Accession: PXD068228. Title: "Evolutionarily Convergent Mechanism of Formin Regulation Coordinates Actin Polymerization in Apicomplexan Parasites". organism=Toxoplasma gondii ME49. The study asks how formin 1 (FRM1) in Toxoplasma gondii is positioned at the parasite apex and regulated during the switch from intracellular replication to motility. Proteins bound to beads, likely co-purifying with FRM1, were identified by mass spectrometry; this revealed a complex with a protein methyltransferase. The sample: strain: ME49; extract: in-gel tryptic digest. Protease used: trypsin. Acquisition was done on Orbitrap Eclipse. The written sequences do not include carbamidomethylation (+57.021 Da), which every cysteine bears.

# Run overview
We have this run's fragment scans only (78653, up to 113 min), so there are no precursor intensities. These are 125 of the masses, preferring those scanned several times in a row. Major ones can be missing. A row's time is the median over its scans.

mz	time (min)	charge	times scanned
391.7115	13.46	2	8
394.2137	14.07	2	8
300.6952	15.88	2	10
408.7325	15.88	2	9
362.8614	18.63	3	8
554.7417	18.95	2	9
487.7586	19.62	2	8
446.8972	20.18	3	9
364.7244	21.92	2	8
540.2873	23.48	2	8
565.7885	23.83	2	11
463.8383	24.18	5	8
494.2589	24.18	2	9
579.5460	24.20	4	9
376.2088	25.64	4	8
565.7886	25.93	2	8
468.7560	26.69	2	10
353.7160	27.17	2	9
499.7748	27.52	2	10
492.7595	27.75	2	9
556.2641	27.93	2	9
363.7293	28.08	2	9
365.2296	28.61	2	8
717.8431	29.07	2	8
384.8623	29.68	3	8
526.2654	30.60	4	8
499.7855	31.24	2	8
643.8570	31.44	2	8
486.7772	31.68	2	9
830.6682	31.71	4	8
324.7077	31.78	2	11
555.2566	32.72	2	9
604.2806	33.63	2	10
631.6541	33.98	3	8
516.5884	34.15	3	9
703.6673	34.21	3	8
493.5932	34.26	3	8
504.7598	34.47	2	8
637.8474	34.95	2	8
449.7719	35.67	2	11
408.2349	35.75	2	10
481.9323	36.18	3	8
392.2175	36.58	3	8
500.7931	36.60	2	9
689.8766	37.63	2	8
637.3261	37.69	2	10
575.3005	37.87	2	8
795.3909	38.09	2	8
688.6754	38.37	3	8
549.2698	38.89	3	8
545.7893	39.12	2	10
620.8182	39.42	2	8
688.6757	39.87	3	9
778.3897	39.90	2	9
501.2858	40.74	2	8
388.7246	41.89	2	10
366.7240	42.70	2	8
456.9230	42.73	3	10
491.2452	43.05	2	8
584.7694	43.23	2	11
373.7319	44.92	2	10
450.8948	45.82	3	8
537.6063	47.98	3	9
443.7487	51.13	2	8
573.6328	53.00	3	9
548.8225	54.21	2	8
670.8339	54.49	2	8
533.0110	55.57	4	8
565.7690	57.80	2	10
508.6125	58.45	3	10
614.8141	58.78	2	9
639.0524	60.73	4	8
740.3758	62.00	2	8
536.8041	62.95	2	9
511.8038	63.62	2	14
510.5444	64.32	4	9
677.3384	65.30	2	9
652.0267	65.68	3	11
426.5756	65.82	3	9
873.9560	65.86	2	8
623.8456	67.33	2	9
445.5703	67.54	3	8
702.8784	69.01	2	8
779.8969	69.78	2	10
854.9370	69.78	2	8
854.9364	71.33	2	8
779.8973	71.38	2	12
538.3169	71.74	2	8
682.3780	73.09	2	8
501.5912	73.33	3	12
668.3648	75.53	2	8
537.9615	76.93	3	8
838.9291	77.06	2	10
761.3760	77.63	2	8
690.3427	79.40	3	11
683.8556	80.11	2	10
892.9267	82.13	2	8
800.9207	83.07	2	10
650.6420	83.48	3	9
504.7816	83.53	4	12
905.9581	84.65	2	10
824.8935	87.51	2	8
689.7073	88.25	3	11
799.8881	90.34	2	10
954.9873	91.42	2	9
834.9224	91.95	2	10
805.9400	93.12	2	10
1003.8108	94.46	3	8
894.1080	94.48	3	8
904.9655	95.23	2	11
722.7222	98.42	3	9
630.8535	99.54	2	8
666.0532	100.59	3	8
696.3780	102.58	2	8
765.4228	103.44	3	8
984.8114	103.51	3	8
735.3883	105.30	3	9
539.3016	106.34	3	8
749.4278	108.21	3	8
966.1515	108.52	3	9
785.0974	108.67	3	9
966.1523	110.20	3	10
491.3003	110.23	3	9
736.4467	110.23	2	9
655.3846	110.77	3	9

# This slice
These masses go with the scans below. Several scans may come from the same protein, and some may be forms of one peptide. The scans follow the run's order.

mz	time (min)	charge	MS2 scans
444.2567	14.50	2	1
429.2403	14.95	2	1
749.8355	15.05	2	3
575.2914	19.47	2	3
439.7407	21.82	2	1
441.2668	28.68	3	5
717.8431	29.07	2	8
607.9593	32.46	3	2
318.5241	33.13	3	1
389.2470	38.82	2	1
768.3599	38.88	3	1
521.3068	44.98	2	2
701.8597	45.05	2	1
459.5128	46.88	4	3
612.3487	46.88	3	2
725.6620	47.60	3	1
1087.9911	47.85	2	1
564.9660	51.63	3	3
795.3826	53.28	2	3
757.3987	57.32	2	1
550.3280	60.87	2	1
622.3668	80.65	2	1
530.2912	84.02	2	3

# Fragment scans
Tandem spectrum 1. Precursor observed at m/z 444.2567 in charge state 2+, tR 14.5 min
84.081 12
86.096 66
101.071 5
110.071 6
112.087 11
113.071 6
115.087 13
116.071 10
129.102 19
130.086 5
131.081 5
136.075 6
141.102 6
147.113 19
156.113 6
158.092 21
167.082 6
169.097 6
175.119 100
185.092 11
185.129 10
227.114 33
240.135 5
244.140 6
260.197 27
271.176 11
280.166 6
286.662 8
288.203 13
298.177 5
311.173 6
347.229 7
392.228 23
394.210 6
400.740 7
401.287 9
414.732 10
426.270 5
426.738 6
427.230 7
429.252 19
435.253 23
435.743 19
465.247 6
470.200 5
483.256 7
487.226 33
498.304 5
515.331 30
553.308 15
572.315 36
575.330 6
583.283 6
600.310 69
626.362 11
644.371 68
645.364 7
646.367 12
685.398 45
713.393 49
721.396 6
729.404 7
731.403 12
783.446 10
Peptide: SRENLLR, 0.99
Peak labels:
- y1, 175.119
- y2, 288.203
- y3, 401.287
- y4, 515.331
- y5, 644.371
- y6++, 400.740
- b2, 244.140
- b4, 487.226
- b5, 600.310
- b6, 713.393
- y1-NH3, 158.092
- y2-NH3, 271.176
- y4-NH3, 498.304
- y5-H2O, 626.362
- y6-NH3, 783.446
- y6-NH3++, 392.228
- b2-NH3, 227.114
- b4-NH3, 470.200
- b5-NH3, 583.283
- a5, 572.315
- a6, 685.398
- precursor-H2O++, 435.253
- precursor-NH3++, 435.743
- L/I immonium, 86.096
- R-NH3 immonium, 112.087

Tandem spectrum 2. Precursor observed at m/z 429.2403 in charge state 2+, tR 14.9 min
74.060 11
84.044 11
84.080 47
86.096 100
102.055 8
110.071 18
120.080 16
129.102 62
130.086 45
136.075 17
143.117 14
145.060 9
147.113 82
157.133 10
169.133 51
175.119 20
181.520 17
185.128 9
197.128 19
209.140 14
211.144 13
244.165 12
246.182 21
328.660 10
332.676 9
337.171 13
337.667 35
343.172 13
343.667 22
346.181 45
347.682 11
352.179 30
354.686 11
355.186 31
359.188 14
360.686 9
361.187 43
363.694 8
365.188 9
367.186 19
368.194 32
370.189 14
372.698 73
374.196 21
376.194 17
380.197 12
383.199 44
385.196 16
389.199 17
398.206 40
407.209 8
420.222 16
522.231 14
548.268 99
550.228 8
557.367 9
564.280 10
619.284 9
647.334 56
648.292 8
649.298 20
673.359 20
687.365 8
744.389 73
Peptide: IPVSAGGEK, 0.99
Peak labels:
- y1, 147.113
- y6, 548.268
- y7, 647.334
- y8, 744.389
- y8++, 372.698
- b2, 211.144
- y1-H2O, 129.102
- y1-NH3, 130.086
- y8-H2O++, 363.694
- E-H2O immonium, 84.044
- K-NH3 immonium, 84.080
- L/I immonium, 86.096
- E immonium, 102.055

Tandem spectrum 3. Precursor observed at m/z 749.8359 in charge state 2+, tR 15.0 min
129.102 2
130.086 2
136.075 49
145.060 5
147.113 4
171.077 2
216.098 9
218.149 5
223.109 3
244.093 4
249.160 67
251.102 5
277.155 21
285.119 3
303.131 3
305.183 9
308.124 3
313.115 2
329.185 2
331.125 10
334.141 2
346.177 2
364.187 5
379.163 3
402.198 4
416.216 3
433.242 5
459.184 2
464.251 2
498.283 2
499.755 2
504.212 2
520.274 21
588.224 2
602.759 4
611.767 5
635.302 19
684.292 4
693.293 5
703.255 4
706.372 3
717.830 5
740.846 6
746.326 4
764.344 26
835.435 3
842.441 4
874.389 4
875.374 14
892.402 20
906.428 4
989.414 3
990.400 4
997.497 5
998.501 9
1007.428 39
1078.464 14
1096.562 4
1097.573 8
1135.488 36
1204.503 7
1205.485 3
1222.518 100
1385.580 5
Peptide: LYSGADQEDSQSAK, 0.99
Peak labels:
- y1, 147.113
- y2, 218.149
- y3, 305.183
- y4, 433.242
- y5, 520.274
- y6, 635.302
- y7, 764.344
- y8, 892.402
- y9, 1007.428
- y9++, 504.212
- y10, 1078.464
- y11, 1135.488
- y12, 1222.518
- y12++, 611.767
- y13, 1385.580
- y13++, 693.293
- b2, 277.155
- b3, 364.187
- y1-H2O, 129.102
- y1-NH3, 130.086
- y4-NH3, 416.216
- y7-H2O, 746.326
- y8-H2O, 874.389
- y8-NH3, 875.374
- y9-H2O, 989.414
- y9-NH3, 990.400
- y12-H2O, 1204.503
- y12-NH3, 1205.485
- y12-H2O++, 602.759
- y13-H2O++, 684.292
- b3-H2O, 346.177
- a2, 249.160
- internal-SG, 145.060
- internal-SQ, 216.098
- internal-YS-CO, 223.109
- internal-DQ, 244.093
- internal-YS, 251.102
- internal-SQS-H2O, 285.119
- internal-SQS, 303.131
- internal-YSG, 308.124
- internal-DSQ-H2O, 313.115
- internal-DSQ, 331.125
- internal-YSGA, 379.163
- Y immonium, 136.075

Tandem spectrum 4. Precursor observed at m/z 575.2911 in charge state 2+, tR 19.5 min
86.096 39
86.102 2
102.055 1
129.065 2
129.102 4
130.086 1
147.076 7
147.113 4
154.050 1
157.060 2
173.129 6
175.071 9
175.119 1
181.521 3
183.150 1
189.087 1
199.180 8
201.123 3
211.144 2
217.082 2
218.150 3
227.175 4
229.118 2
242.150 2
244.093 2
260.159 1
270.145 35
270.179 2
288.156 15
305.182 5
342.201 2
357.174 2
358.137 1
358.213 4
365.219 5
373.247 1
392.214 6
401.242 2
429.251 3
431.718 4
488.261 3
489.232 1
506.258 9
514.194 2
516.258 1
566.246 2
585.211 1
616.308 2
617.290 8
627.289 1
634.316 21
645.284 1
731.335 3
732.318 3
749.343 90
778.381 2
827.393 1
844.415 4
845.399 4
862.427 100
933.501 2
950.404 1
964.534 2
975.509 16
Peptide: SSILDQNSSAK, 0.99
Peak labels:
- y1, 147.113
- y2, 218.150
- y3, 305.182
- y4, 392.214
- y5, 506.258
- y6, 634.316
- y7, 749.343
- y8, 862.427
- y8++, 431.718
- y9, 975.509
- y9++, 488.261
- b2, 175.071
- b3, 288.156
- b4, 401.242
- b8, 845.399
- y1-H2O, 129.102
- y1-NH3, 130.086
- y2-NH3, 201.123
- y5-NH3, 489.232
- y6-H2O, 616.308
- y6-NH3, 617.290
- y7-H2O, 731.335
- y7-NH3, 732.318
- y8-H2O, 844.415
- b2-H2O, 157.060
- b3-H2O, 270.145
- b8-H2O, 827.393
- a2, 147.076
- a3, 260.159
- a4, 373.247
- internal-IL-CO, 199.180
- internal-IL, 227.175
- internal-LD, 229.118
- internal-DQ, 244.093
- internal-ILD, 342.201
- internal-DQN, 358.137
- L/I immonium, 86.096

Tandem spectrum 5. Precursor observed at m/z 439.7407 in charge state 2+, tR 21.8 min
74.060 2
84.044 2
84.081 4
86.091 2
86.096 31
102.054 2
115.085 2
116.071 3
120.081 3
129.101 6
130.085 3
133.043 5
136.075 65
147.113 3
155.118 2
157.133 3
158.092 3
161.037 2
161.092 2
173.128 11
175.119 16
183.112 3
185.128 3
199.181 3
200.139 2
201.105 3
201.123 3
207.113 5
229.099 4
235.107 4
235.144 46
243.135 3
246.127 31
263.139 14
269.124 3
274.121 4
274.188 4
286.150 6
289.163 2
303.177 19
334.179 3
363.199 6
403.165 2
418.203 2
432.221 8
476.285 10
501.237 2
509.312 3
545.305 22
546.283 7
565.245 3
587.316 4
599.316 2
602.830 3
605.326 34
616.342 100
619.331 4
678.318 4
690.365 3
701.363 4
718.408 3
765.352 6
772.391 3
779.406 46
Peptide: VYALEQR, 0.99
Peak labels:
- y1, 175.119
- y2, 303.177
- y3, 432.221
- y4, 545.305
- y5, 616.342
- y6, 779.406
- b2, 263.139
- b3, 334.179
- y1-NH3, 158.092
- y2-NH3, 286.150
- y5-NH3, 599.316
- a2, 235.144
- internal-AL-CO, 157.133
- internal-AL, 185.128
- internal-YA-CO, 207.113
- internal-YA, 235.107
- internal-LE, 243.135
- E-H2O immonium, 84.044
- L/I immonium, 86.096
- E immonium, 102.054
- Y immonium, 136.075
Another precursor seems to contribute: CIEISTR, charge 2, m/z 439.72; its peaks: b2 274.121, y3 363.199, b3 403.165, y4 476.285, y5 605.326, y6 718.408

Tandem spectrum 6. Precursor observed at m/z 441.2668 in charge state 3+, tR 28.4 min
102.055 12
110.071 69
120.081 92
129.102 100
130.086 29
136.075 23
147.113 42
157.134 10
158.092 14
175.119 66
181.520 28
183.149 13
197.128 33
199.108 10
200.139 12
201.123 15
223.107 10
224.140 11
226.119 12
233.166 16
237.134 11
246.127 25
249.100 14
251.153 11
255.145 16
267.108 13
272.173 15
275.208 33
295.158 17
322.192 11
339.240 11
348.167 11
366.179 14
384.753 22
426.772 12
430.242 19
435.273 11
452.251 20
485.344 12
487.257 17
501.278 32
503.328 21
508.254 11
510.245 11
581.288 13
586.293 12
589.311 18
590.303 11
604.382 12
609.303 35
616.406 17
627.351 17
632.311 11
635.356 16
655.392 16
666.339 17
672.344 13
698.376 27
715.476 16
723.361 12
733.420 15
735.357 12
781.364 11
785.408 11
Peptide: QLVEHVLIDKK, 0.99
Peak labels:
- y1, 147.113
- y2, 275.208
- y4, 503.328
- y5, 616.406
- y6, 715.476
- y7++, 426.772
- y1-H2O, 129.102
- y1-NH3, 130.086
- b2-H2O, 224.140
- b4-H2O, 452.251
- b5-H2O, 589.311
- b5-NH3, 590.303
- b5-H2O++, 295.158
- precursor-H2O+++, 435.273
- internal-VEH-H2O, 348.167
- internal-VEH, 366.179
- E immonium, 102.055
- H immonium, 110.071
Another precursor seems to contribute: HLMQAAAVASAPR, charge 3, m/z 441.57; its peaks: y1 175.119, b2 251.153, y2 272.173, y4 430.242, y5 501.278, b5 581.288, b7 723.361

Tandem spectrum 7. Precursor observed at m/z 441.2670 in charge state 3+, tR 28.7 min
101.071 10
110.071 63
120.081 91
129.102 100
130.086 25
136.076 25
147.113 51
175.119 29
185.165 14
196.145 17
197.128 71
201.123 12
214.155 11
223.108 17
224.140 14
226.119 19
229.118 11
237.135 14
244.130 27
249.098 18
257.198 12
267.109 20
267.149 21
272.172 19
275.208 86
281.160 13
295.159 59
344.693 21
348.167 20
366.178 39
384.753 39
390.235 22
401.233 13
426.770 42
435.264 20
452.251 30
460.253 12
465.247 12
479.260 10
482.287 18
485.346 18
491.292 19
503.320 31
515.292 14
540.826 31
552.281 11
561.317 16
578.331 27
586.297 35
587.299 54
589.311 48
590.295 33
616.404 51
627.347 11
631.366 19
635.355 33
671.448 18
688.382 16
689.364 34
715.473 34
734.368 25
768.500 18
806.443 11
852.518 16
Same precursor as scan 6 and at about the same time. Shared peaks include scan 6's y1, y2, y4, y5, y6 and y7++.
Peptide: QLVEHVLIDKK, 0.99
Peak labels:
- y1, 147.113
- y2, 275.208
- y3, 390.235
- y4, 503.320
- y5, 616.404
- y6, 715.473
- y7++, 426.770
- y8++, 491.292
- y9++, 540.826
- y1-H2O, 129.102
- y1-NH3, 130.086
- y2-H2O, 257.198
- y8-H2O++, 482.287
- b2-H2O, 224.140
- b4-H2O, 452.251
- b5-H2O, 589.311
- b5-NH3, 590.295
- b5-H2O++, 295.159
- b6-H2O, 688.382
- b6-NH3, 689.364
- b6-H2O++, 344.693
- b7-H2O++, 401.233
- b9-H2O++, 515.292
- a1, 101.071
- a2, 214.155
- precursor-H2O+++, 435.264
- internal-VE-CO, 201.123
- internal-VE, 229.118
- internal-HV, 237.135
- internal-DK, 244.130
- internal-EH-H2O, 249.098
- internal-EH, 267.109
- internal-VEH-H2O, 348.167
- internal-VEH, 366.178
- internal-VEHV, 465.247
- internal-LVEH, 479.260
- H immonium, 110.071

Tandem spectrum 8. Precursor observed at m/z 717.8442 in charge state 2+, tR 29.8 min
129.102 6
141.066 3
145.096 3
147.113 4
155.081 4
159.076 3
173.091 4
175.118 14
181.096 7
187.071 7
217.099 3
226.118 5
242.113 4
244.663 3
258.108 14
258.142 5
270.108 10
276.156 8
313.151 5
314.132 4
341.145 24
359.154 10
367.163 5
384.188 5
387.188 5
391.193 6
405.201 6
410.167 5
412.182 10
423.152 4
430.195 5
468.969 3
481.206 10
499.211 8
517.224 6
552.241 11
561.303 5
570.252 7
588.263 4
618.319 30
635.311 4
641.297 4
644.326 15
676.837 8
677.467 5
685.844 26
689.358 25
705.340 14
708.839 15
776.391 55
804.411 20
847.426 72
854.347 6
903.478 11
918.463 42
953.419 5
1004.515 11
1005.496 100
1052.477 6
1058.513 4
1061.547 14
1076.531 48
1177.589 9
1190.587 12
Peptide: ADATASAASAGGLTDR, 0.99
Peak labels:
- y1, 175.118
- y3, 391.193
- y5, 561.303
- y6, 618.319
- y7, 689.358
- y8, 776.391
- y9, 847.426
- y10, 918.463
- y11, 1005.496
- y12, 1076.531
- y13, 1177.589
- b2, 187.071
- b3, 258.108
- b4, 359.154
- b5, 430.195
- b6, 517.224
- b7, 588.263
- y12-H2O, 1058.513
- b4-H2O, 341.145
- b5-H2O, 412.182
- b6-H2O, 499.211
- b7-H2O, 570.252
- a2, 159.076
- precursor-H2O++, 708.839
- internal-AT-CO, 145.096
- internal-AT-H2O, 155.081
- internal-AT, 173.091
- internal-GLTD, 387.188
Another precursor seems to contribute: M(+15.99)PEGTVVSNVEEK, charge 2, m/z 717.84; its peaks: y1 147.113, y2 276.156, y6 705.340, y7 804.411, y8 903.478, y10 1061.547, y11 1190.587

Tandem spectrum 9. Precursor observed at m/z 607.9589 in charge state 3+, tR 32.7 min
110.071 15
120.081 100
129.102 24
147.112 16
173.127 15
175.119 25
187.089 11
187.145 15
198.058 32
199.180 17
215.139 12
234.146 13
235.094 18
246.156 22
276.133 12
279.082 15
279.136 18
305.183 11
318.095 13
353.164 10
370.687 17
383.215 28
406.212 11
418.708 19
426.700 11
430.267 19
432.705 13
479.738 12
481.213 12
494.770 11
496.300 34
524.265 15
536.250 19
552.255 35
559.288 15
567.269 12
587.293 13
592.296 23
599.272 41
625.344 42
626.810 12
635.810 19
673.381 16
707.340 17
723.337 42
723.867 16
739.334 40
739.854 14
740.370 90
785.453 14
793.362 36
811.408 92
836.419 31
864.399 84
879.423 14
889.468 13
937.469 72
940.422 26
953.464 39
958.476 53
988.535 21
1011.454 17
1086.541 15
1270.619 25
Peptide: NQTHAPSGAFADELHAR, 0.99
Peak labels:
- y1, 175.119
- y2, 246.156
- y3, 383.215
- y4, 496.300
- y5, 625.344
- y6, 740.370
- y6++, 370.687
- y7, 811.408
- y7++, 406.212
- y8, 958.476
- y8++, 479.738
- y10, 1086.541
- y11++, 587.293
- y12, 1270.619
- y12++, 635.810
- y14++, 739.854
- b4, 481.213
- b5, 552.255
- b8, 793.362
- b9, 864.399
- b9++, 432.705
- b10, 1011.454
- b12++, 599.272
- y6-NH3, 723.337
- y12-H2O++, 626.810
- internal-GAF, 276.133
- H immonium, 110.071
- F immonium, 120.081
Another precursor seems to contribute: MM(+15.99)TIMSAEASK, charge 2, m/z 608.27; its peaks: y1 147.112, y2 234.146, b2 279.082, y3 305.183, y6 592.296, y8 836.419, y9 937.469

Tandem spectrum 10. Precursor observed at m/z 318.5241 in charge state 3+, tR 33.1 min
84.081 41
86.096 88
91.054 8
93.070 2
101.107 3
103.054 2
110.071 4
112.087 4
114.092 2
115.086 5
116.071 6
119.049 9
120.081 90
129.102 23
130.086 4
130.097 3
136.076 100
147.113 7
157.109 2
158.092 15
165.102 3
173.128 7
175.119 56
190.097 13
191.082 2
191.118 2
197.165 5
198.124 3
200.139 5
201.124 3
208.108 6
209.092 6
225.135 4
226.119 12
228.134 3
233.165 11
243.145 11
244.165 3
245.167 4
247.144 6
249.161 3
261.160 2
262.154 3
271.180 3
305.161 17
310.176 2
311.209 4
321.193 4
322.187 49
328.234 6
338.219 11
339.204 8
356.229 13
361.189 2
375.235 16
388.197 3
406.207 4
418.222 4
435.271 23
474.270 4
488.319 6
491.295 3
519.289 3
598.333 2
Peptide: KNIYIFR, 0.99
Peak labels:
- y1, 175.119
- y2, 322.187
- y3, 435.271
- y4, 598.333
- b2, 243.145
- b3, 356.229
- b4, 519.289
- y1-H2O, 157.109
- y1-NH3, 158.092
- y2-NH3, 305.161
- b2-H2O, 225.135
- b2-NH3, 226.119
- b3-H2O, 338.219
- b3-NH3, 339.204
- a1, 101.107
- a3, 328.234
- a4, 491.295
- internal-NI-CO, 200.139
- internal-NI, 228.134
- internal-IF-CO, 233.165
- internal-IF, 261.160
- K-NH3 immonium, 84.081
- L/I immonium, 86.096
- R-NH3 immonium, 112.087
- F immonium, 120.081
- Y immonium, 136.076

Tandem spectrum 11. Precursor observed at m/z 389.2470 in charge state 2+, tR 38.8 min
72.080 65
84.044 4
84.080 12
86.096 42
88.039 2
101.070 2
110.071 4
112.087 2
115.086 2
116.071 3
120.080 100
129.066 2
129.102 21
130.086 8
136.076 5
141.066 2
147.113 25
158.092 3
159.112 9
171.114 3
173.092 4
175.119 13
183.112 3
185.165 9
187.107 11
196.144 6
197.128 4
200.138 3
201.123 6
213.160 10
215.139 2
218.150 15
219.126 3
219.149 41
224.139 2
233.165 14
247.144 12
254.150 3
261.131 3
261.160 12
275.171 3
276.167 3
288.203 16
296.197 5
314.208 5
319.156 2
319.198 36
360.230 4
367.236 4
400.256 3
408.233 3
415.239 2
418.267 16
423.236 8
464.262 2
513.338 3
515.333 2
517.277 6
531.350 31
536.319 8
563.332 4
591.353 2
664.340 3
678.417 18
Peptide: VFLVTAK, 0.99
Peak labels:
- y1, 147.113
- y2, 218.150
- y3, 319.198
- y4, 418.267
- y5, 531.350
- y6, 678.417
- b2, 247.144
- b3, 360.230
- y1-H2O, 129.102
- y1-NH3, 130.086
- y2-H2O, 200.138
- y2-NH3, 201.123
- y4-H2O, 400.256
- y5-H2O, 513.338
- a2, 219.149
- internal-TA, 173.092
- internal-LV-CO, 185.165
- internal-LV, 213.160
- internal-FL-CO, 233.165
- internal-FL, 261.160
- internal-LVT-H2O, 296.197
- internal-LVT, 314.208
- V immonium, 72.080
- K-NH3 immonium, 84.080
- L/I immonium, 86.096
- F immonium, 120.080

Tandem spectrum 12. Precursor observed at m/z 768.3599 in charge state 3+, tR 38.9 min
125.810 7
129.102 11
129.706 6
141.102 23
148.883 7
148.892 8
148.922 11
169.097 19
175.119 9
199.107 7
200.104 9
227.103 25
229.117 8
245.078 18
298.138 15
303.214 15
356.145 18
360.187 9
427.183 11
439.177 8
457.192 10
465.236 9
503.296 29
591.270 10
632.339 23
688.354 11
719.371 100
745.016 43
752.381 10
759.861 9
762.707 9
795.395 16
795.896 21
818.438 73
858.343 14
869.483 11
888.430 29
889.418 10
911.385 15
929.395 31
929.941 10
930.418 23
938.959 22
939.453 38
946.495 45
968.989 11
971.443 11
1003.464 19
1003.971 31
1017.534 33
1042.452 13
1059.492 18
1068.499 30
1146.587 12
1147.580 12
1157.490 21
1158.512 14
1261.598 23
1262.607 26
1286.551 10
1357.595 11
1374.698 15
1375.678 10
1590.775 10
Peptide: APEETGESGALDEAQVSEAERK, 0.99
Peak labels:
- y2, 303.214
- y4, 503.296
- y5, 632.339
- y6, 719.371
- y6++, 360.187
- y7, 818.438
- y8, 946.495
- y9, 1017.534
- y10, 1146.587
- y11, 1261.598
- y12, 1374.698
- y15++, 795.395
- y17++, 888.430
- y18++, 938.959
- y19++, 1003.464
- b2, 169.097
- b3, 298.138
- b4, 427.183
- b9, 858.343
- b10, 929.395
- b11, 1042.452
- b12, 1157.490
- b13, 1286.551
- b14, 1357.595
- y1-H2O, 129.102
- y8-NH3++, 465.236
- y18-H2O++, 929.941
- y18-NH3++, 930.418
- y20-NH3++, 1059.492
- b10-H2O, 911.385
- a2, 141.102
- internal-PE-CO, 199.107
- internal-AQ, 200.104
- internal-PE, 227.103
- internal-LD, 229.117
- internal-DE, 245.078
- internal-PEE, 356.145
- internal-PEET, 457.192
- y15++ 13C, 795.896
- y18++ 13C, 939.453
- y19++ 13C, 1003.971
- y11 13C, 1262.607

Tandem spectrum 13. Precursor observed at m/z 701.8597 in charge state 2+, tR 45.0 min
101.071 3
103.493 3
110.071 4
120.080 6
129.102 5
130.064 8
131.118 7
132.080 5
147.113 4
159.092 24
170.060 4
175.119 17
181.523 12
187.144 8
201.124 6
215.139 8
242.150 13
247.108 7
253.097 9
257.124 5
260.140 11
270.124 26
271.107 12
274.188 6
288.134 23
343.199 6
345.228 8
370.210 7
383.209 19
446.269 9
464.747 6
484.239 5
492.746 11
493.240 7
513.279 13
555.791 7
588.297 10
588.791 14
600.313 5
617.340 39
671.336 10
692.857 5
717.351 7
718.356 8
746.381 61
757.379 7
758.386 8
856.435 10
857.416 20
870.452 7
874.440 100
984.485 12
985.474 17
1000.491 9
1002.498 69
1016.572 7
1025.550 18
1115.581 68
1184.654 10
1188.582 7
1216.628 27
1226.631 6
Peptide: WTLQQEGNTAVR, 0.99
Peak labels:
- y1, 175.119
- y2, 274.188
- y3, 345.228
- y4, 446.269
- y6, 617.340
- y7, 746.381
- y8, 874.440
- y9, 1002.498
- y10, 1115.581
- y11, 1216.628
- b2, 288.134
- y6-NH3, 600.313
- y8-H2O, 856.435
- y8-NH3, 857.416
- y9-H2O, 984.485
- y9-NH3, 985.474
- y9-H2O++, 492.746
- y9-NH3++, 493.240
- b2-H2O, 270.124
- b3-H2O, 383.209
- a2, 260.140
- precursor-H2O++, 692.857
- internal-TL-CO, 187.144
- internal-TL, 215.139
- internal-LQ, 242.150
- internal-QQ, 257.124
- internal-TLQ, 343.199
- internal-LQQ, 370.210
- Q immonium, 101.071
- W immonium, 159.092

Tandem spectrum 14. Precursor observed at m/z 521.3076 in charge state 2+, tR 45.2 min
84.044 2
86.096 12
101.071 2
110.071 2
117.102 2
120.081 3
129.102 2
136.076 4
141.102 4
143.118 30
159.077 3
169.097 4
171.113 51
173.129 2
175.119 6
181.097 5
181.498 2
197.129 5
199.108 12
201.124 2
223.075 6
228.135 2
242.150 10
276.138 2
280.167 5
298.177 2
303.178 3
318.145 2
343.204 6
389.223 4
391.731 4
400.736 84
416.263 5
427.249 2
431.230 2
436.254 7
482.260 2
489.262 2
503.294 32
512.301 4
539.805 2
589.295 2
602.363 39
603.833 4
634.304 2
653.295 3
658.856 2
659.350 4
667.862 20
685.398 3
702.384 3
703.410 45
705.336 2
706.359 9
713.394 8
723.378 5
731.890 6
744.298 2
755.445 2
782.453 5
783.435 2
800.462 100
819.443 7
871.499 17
Peptide: GLAPTVSIQR, 0.99
Peak labels:
- y1, 175.119
- y2, 303.178
- y3, 416.263
- y4, 503.294
- y5, 602.363
- y6, 703.410
- y7, 800.462
- y7++, 400.736
- y8, 871.499
- y8++, 436.254
- b2, 171.113
- b3, 242.150
- y6-H2O, 685.398
- y6-H2O++, 343.204
- y7-H2O, 782.453
- y7-NH3, 783.435
- y7-H2O++, 391.731
- y8-H2O++, 427.249
- a2, 143.118
- precursor-H2O++, 512.301
- internal-AP-CO, 141.102
- internal-AP, 169.097
- internal-TV-CO, 173.129
- internal-PT-H2O, 181.097
- internal-PT, 199.108
- internal-TV, 201.124
- internal-PTV-H2O, 280.167
- internal-PTV, 298.177
- Q-NH3 immonium, 84.044
- L/I immonium, 86.096
- Q immonium, 101.071

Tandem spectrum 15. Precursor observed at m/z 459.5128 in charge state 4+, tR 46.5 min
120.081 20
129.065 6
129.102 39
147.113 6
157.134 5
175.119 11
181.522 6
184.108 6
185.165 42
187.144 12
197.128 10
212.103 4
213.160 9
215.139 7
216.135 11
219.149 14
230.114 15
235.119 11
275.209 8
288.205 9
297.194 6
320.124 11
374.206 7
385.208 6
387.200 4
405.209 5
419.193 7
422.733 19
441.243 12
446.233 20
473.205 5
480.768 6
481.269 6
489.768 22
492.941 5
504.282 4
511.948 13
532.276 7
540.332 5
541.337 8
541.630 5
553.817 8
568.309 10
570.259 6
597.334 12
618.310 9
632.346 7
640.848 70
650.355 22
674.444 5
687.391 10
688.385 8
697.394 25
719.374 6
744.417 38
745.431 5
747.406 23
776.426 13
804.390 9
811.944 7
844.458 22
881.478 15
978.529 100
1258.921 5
Peptide: VIAGTLSSKPHGGGLWVR, 0.99
Peak labels:
- y1, 175.119
- y6, 687.391
- y7, 744.417
- y8, 881.478
- y8++, 441.243
- y9, 978.529
- y9++, 489.768
- y10++, 553.817
- y11++, 597.334
- y12++, 640.848
- y13++, 697.394
- y15++, 776.426
- y16++, 811.944
- y16+++, 541.630
- b2, 213.160
- b15++, 688.385
- a2, 185.165
- internal-AG, 129.065
- internal-TL-CO, 187.144
- internal-TL-H2O, 197.128
- internal-AGT-H2O, 212.103
- internal-TL, 215.139
- internal-SK, 216.135
- internal-AGT, 230.114
- internal-PH, 235.119

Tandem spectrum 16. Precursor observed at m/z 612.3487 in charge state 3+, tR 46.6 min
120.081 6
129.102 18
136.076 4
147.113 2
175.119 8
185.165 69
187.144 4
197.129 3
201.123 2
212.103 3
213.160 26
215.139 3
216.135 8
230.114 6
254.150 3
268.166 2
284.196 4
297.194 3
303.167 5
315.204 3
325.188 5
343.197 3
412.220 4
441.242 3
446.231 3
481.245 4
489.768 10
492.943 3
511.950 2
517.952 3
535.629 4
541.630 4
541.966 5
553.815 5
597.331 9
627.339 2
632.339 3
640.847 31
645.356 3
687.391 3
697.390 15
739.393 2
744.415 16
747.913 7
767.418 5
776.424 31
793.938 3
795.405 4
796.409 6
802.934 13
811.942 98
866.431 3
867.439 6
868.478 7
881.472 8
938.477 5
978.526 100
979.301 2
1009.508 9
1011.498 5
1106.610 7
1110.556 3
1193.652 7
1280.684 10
Same neutral mass as scan 15, in a different charge state and at about the same time. Shared peaks include that scan's y9++, y10++, y11++, y12++, y13++, y15++, y16++ and y16+++.
Peptide: VIAGTLSSKPHGGGLWVR, 0.99
Peak labels:
- y1, 175.119
- y6, 687.391
- y7, 744.415
- y8, 881.472
- y8++, 441.242
- y9, 978.526
- y9++, 489.768
- y10++, 553.815
- y11, 1193.652
- y11++, 597.331
- y12, 1280.684
- y12++, 640.847
- y13++, 697.390
- y14++, 747.913
- y15++, 776.424
- y15+++, 517.952
- y16++, 811.942
- y16+++, 541.630
- y17++, 868.478
- b2, 213.160
- b3, 284.196
- y12-NH3++, 632.339
- y14-NH3++, 739.393
- y15-H2O++, 767.418
- y16-H2O++, 802.934
- a2, 185.165
- internal-TL-CO, 187.144
- internal-TL-H2O, 197.129
- internal-LS, 201.123
- internal-AGT-H2O, 212.103
- internal-TL, 215.139
- internal-SK, 216.135
- internal-AGT, 230.114
- internal-SSK, 303.167
- internal-IAGT, 343.197
- y16+++ 13C, 541.966

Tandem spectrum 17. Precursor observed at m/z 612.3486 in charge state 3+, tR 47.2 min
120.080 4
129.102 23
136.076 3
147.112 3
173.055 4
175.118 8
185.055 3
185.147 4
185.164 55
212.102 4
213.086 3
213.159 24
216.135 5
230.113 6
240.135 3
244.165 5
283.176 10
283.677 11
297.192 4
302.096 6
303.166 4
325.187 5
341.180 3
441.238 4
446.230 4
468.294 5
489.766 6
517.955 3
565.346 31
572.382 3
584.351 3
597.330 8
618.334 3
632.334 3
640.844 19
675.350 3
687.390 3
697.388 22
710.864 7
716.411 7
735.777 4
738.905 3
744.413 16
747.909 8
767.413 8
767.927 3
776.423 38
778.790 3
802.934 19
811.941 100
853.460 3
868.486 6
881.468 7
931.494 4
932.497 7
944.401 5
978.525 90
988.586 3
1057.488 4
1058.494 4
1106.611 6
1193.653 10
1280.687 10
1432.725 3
The same precursor as scan 16. Recurring here: that scan's y11++, y12, y12++, y13++, y14++, y15++, y16++ and y17++.
Peptide: VIAGTLSSKPHGGGLWVR, 0.99
Peak labels:
- y1, 175.118
- y6, 687.390
- y7, 744.413
- y8, 881.468
- y8++, 441.238
- y9, 978.525
- y9++, 489.766
- y10, 1106.611
- y11, 1193.653
- y11++, 597.330
- y12, 1280.687
- y12++, 640.844
- y13++, 697.388
- y14++, 747.909
- y15++, 776.423
- y16++, 811.941
- y17++, 868.486
- b2, 213.159
- y12-NH3++, 632.334
- y14-H2O++, 738.905
- y15-H2O++, 767.413
- y16-H2O++, 802.934
- a2, 185.164
- internal-AGT-H2O, 212.102
- internal-SK, 216.135
- internal-AGT, 230.113
- internal-SSK, 303.166

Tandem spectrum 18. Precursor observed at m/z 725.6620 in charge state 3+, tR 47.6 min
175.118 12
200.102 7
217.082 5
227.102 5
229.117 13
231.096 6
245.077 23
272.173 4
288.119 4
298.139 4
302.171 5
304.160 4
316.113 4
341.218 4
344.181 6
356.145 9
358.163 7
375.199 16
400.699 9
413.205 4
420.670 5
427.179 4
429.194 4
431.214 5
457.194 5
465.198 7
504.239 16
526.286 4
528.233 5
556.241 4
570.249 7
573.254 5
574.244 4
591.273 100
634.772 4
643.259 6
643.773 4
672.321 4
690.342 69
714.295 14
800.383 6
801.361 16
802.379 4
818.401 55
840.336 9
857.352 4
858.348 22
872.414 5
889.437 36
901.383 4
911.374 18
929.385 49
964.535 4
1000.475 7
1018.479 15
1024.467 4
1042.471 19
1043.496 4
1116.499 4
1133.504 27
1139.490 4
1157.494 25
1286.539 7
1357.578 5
Relative to scan 12, this peptide measures about 128.09 Da lighter. Recurring here: that scan's b3, b4, b9, b10, b11, b12, b13 and b14. Moved by the same mass: scan 12's y2 to 175.118 (y1 here), y4 to 375.199 (y3 here), y5 to 504.239 (y4 here), y6 to 591.273 (y5 here), y7 to 690.342 (y6 here).
Peptide: APEETGESGALDEAQVSEAER, 0.99
Peak labels:
- y1, 175.118
- y2, 304.160
- y3, 375.199
- y4, 504.239
- y5, 591.273
- y6, 690.342
- y7, 818.401
- y8, 889.437
- y9, 1018.479
- y10, 1133.504
- b3, 298.139
- b4, 427.179
- b5, 528.233
- b7, 714.295
- b9, 858.348
- b10, 929.385
- b11, 1042.471
- b12, 1157.494
- b13, 1286.539
- b14, 1357.578
- y5-NH3, 574.244
- y7-H2O, 800.383
- y7-H2O++, 400.699
- y8-NH3, 872.414
- y9-H2O, 1000.475
- b9-H2O, 840.336
- b10-H2O, 911.374
- b11-H2O, 1024.467
- b12-H2O, 1139.490
- internal-AQ, 200.102
- internal-ES, 217.082
- internal-PE, 227.102
- internal-LD, 229.117
- internal-ET, 231.096
- internal-DE, 245.077
- internal-ETG, 288.119
- internal-DEA, 316.113
- internal-PEE, 356.145
- internal-LDE, 358.163
- internal-ALDE, 429.194
- internal-PEET, 457.194
- internal-PEETGE, 643.259

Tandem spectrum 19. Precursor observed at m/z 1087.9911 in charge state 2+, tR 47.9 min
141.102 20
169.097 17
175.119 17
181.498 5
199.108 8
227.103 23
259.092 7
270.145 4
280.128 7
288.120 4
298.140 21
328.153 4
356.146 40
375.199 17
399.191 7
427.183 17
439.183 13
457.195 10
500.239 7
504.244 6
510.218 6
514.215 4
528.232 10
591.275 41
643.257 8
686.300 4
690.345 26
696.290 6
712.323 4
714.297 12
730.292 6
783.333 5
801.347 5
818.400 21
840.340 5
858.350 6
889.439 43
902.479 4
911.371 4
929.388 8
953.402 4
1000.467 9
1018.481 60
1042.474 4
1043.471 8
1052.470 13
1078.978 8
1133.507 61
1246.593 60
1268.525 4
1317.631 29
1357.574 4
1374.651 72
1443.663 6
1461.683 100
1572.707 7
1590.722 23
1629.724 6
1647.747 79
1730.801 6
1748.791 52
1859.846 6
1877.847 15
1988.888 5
The same neutral mass as scan 18, at another charge and at about the same time. Shared peaks include that scan's y3, y4, y5, y6, y7, y8, y9 and y10.
Peptide: APEETGESGALDEAQVSEAER, 0.99
Peak labels:
- y1, 175.119
- y3, 375.199
- y4, 504.244
- y5, 591.275
- y6, 690.345
- y7, 818.400
- y8, 889.439
- y9, 1018.481
- y10, 1133.507
- y11, 1246.593
- y12, 1317.631
- y13, 1374.651
- y14, 1461.683
- y15, 1590.722
- y16, 1647.747
- y17, 1748.791
- y18, 1877.847
- y20++, 1052.470
- b2, 169.097
- b3, 298.140
- b4, 427.183
- b5, 528.232
- b7, 714.297
- b9, 858.350
- b10, 929.388
- b11, 1042.474
- b14, 1357.574
- y9-H2O, 1000.467
- y14-H2O, 1443.663
- y15-H2O, 1572.707
- y16-H2O, 1629.724
- y19-H2O, 1988.888
- y20-H2O++, 1043.471
- b3-H2O, 280.128
- b5-H2O, 510.218
- b7-H2O, 696.290
- b9-H2O, 840.340
- b10-H2O, 911.371
- b13-H2O, 1268.525
- a2, 141.102
- a3, 270.145
- a4, 399.191
- a5, 500.239
- a7, 686.300
- precursor-H2O++, 1078.978
- internal-PE-CO, 199.108
- internal-PE, 227.103
- internal-EE, 259.092
- internal-ETG, 288.120
- internal-PEE, 356.146
- internal-PEET, 457.195
- internal-PEETG, 514.215
- internal-PEETGE, 643.257

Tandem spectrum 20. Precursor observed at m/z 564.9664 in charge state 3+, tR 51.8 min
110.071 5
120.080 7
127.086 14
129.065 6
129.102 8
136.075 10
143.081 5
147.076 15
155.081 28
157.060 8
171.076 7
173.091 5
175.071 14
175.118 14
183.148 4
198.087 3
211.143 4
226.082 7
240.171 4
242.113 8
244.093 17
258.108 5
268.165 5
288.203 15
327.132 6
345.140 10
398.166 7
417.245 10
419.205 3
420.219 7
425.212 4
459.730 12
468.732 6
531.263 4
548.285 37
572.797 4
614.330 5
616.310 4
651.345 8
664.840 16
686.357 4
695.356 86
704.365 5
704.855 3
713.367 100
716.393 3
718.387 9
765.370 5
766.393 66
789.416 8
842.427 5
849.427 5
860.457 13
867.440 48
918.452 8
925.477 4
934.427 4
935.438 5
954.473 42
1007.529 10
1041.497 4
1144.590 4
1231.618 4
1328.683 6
Peptide: GPLPPSHFAAGLQSASR, 0.99
Peak labels:
- y1, 175.118
- y4, 420.219
- y5, 548.285
- y7, 718.387
- y8, 789.416
- y9, 860.457
- y10, 1007.529
- y11, 1144.590
- y11++, 572.797
- y12, 1231.618
- y12++, 616.310
- y13, 1328.683
- y13++, 664.840
- y14++, 713.367
- b2, 155.081
- b3, 268.165
- b7, 686.357
- y5-NH3, 531.263
- y14-H2O++, 704.365
- y14-NH3++, 704.855
- a2, 127.086
- a3, 240.171
- internal-PPSH, 419.205
- H immonium, 110.071
- F immonium, 120.080

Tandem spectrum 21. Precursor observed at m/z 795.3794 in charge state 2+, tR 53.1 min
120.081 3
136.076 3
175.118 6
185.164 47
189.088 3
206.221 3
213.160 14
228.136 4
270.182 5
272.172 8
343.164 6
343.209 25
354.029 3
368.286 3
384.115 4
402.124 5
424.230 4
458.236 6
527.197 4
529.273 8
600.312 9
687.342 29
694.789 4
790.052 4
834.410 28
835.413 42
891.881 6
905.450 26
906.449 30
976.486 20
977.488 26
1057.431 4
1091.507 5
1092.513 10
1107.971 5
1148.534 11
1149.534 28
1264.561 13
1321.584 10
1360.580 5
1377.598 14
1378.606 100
Peptide: VIGGDGDAAFSAADAPR, 0.99
Peak labels:
- y1, 175.118
- y2, 272.172
- y3, 343.209
- y4, 458.236
- y5, 529.273
- y6, 600.312
- y7, 687.342
- y8, 834.410
- y9, 905.450
- y10, 976.486
- y11, 1091.507
- y12, 1148.534
- y15, 1377.598
- b2, 213.160
- b3, 270.182
- y15-NH3, 1360.580
- a2, 185.164
- internal-IGG, 228.136
- F immonium, 120.081
- y9 13C, 906.449

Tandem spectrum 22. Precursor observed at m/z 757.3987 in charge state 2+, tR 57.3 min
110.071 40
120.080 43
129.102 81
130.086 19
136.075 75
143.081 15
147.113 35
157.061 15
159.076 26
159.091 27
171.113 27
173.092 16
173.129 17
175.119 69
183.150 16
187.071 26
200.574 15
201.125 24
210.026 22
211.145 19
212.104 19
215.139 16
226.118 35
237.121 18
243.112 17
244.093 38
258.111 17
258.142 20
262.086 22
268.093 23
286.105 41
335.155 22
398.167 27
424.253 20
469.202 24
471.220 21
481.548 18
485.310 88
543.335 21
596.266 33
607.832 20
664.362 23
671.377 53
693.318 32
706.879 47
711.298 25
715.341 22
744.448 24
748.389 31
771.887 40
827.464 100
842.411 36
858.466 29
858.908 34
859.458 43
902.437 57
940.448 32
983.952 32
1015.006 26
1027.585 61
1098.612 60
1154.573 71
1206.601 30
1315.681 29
Peptide: GADATASLGVGEPQLK, 0.90
Peak labels:
- y1, 147.113
- y4, 485.310
- y6, 671.377
- y8, 827.464
- y10, 1027.585
- y11, 1098.612
- b3, 244.093
- y1-H2O, 129.102
- y1-NH3, 130.086
- b5-H2O, 398.167
- b6-H2O, 469.202
- precursor-H2O++, 748.389
- internal-ADA, 258.111

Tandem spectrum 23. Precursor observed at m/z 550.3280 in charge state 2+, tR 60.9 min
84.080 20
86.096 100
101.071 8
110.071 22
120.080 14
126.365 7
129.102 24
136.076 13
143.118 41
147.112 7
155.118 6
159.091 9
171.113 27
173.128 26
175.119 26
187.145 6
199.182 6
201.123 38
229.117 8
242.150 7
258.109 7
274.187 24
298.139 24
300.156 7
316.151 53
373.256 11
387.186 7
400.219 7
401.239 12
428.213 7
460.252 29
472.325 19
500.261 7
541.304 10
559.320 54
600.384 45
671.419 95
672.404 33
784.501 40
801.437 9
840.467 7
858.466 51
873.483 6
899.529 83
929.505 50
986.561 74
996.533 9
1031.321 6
Peptide: LSDLAQVVVR, 0.99
Peak labels:
- y1, 175.119
- y2, 274.187
- y3, 373.256
- y4, 472.325
- y5, 600.384
- y6, 671.419
- y7, 784.501
- y8, 899.529
- y9, 986.561
- b2, 201.123
- b3, 316.151
- b3-H2O, 298.139
- a2, 173.128
- internal-DL, 229.117
- internal-DLA, 300.156
- internal-SDLA, 387.186
- internal-DLAQ, 428.213
- L/I immonium, 86.096
- Q immonium, 101.071

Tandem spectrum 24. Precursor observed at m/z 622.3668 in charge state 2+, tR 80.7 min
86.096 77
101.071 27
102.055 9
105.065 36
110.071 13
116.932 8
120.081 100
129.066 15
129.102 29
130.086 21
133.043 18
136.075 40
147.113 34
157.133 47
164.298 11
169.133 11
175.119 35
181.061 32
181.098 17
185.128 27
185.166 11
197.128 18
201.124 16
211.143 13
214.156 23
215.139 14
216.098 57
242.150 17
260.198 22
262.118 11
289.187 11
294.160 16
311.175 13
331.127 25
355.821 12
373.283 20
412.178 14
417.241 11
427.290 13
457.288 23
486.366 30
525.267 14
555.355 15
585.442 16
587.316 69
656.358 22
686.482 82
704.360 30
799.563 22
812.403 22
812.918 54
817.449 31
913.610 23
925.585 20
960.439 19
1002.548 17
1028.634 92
Peptide: SQDNITVLLLK, 0.99
Peak labels:
- y1, 147.113
- y2, 260.198
- y3, 373.283
- y4, 486.366
- y5, 585.442
- y6, 686.482
- y7, 799.563
- y8, 913.610
- y9, 1028.634
- b2, 216.098
- b3, 331.127
- y1-H2O, 129.102
- y1-NH3, 130.086
- internal-ITVL, 427.290
- L/I immonium, 86.096
- Q immonium, 101.071

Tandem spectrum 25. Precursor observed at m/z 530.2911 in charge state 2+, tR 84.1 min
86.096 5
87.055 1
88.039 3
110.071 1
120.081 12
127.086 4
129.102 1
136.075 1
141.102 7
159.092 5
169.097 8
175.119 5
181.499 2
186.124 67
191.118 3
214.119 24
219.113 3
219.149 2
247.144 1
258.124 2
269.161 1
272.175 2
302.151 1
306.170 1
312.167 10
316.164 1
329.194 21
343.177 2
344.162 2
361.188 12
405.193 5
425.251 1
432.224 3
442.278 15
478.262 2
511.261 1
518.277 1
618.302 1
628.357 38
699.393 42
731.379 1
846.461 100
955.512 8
Peptide: NVFAWLPGR, 0.99
Peak labels:
- y1, 175.119
- y3, 329.194
- y4, 442.278
- y5, 628.357
- y6, 699.393
- y7, 846.461
- b2, 214.119
- b3, 361.188
- b4, 432.224
- b5, 618.302
- y3-NH3, 312.167
- y4-NH3, 425.251
- y5-NH3++, 306.170
- b3-H2O, 343.177
- b3-NH3, 344.162
- a1, 87.055
- a2, 186.124
- internal-FA-CO, 191.118
- internal-FA, 219.113
- internal-VF-CO, 219.149
- internal-VF, 247.144
- internal-AW, 258.124
- internal-FAW, 405.193
- internal-FAWL, 518.277
- L/I immonium, 86.096
- F immonium, 120.081
- W immonium, 159.092

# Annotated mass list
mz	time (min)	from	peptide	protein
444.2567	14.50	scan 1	SRENLLR	BOS complex subunit NCLN (S8EZY4)
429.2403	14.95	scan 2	IPVSAGGEK	Ribosome recycling factor protein (S8ETD3)
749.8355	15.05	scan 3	LYSGADQEDSQSAK	BOS complex subunit NCLN (S8EZY4)
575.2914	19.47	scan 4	SSILDQNSSAK	BOS complex subunit NCLN (S8EZY4)
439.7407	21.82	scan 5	VYALEQR	BOS complex subunit NCLN (S8EZY4)
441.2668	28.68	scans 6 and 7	QLVEHVLIDKK	protein-serine/threonine phosphatase (S8GCN4)
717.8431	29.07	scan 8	ADATASAASAGGLTDR	protein-serine/threonine phosphatase (S8GCN4)
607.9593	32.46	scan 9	NQTHAPSGAFADELHAR	BOS complex subunit NCLN (S8EZY4)
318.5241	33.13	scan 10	KNIYIFR	BOS complex subunit NCLN (S8EZY4)
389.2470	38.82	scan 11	VFLVTAK	Ribosome recycling factor protein (S8ETD3)
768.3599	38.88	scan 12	APEETGESGALDEAQVSEAERK	BOS complex subunit NCLN (S8EZY4)
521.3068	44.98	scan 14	GLAPTVSIQR	BOS complex subunit NCLN (S8EZY4)
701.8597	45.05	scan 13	WTLQQEGNTAVR	Ribosome recycling factor protein (S8ETD3)
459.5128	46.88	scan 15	VIAGTLSSKPHGGGLWVR	BOS complex subunit NCLN (S8EZY4)
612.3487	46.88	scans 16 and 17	VIAGTLSSKPHGGGLWVR	BOS complex subunit NCLN (S8EZY4)
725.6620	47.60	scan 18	APEETGESGALDEAQVSEAER	BOS complex subunit NCLN (S8EZY4)
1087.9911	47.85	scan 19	APEETGESGALDEAQVSEAER	BOS complex subunit NCLN (S8EZY4)
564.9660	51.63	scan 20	GPLPPSHFAAGLQSASR	BOS complex subunit NCLN (S8EZY4)
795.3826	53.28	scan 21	VIGGDGDAAFSAADAPR	Ribosome recycling factor protein (S8ETD3)
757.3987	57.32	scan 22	GADATASLGVGEPQLK	protein-serine/threonine phosphatase (S8GCN4)
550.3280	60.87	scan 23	LSDLAQVVVR	Ribosome recycling factor protein (S8ETD3)
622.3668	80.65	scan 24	SQDNITVLLLK	protein-serine/threonine phosphatase (S8GCN4)
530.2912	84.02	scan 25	NVFAWLPGR	BOS complex subunit NCLN (S8EZY4)

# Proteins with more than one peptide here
- Scans 1, 3, 4, 5, 9, 10, 12, 14, 15, 16, 17, 18, 19, 20 and 25: 12 peptides of BOS complex subunit NCLN (TGME49_231130, S8EZY4). These scans cover residues 170-176, 203-224, 226-232, 285-311, 320-328, 378-391, 505-540 and 602-618 of its 711 residues.
- Scans 2, 11, 13, 21 and 23: 5 peptides of Ribosome recycling factor protein (TGME49_216530, S8ETD3). These scans cover residues 236-252, 335-343, 346-355, 384-395 and 415-421 of its 482 residues.
- Scans 6, 7, 8, 22 and 24: 4 peptides of protein-serine/threonine phosphatase (TGME49_310760, S8GCN4). These scans cover residues 7-22, 127-142 and 319-340 of its 344 residues.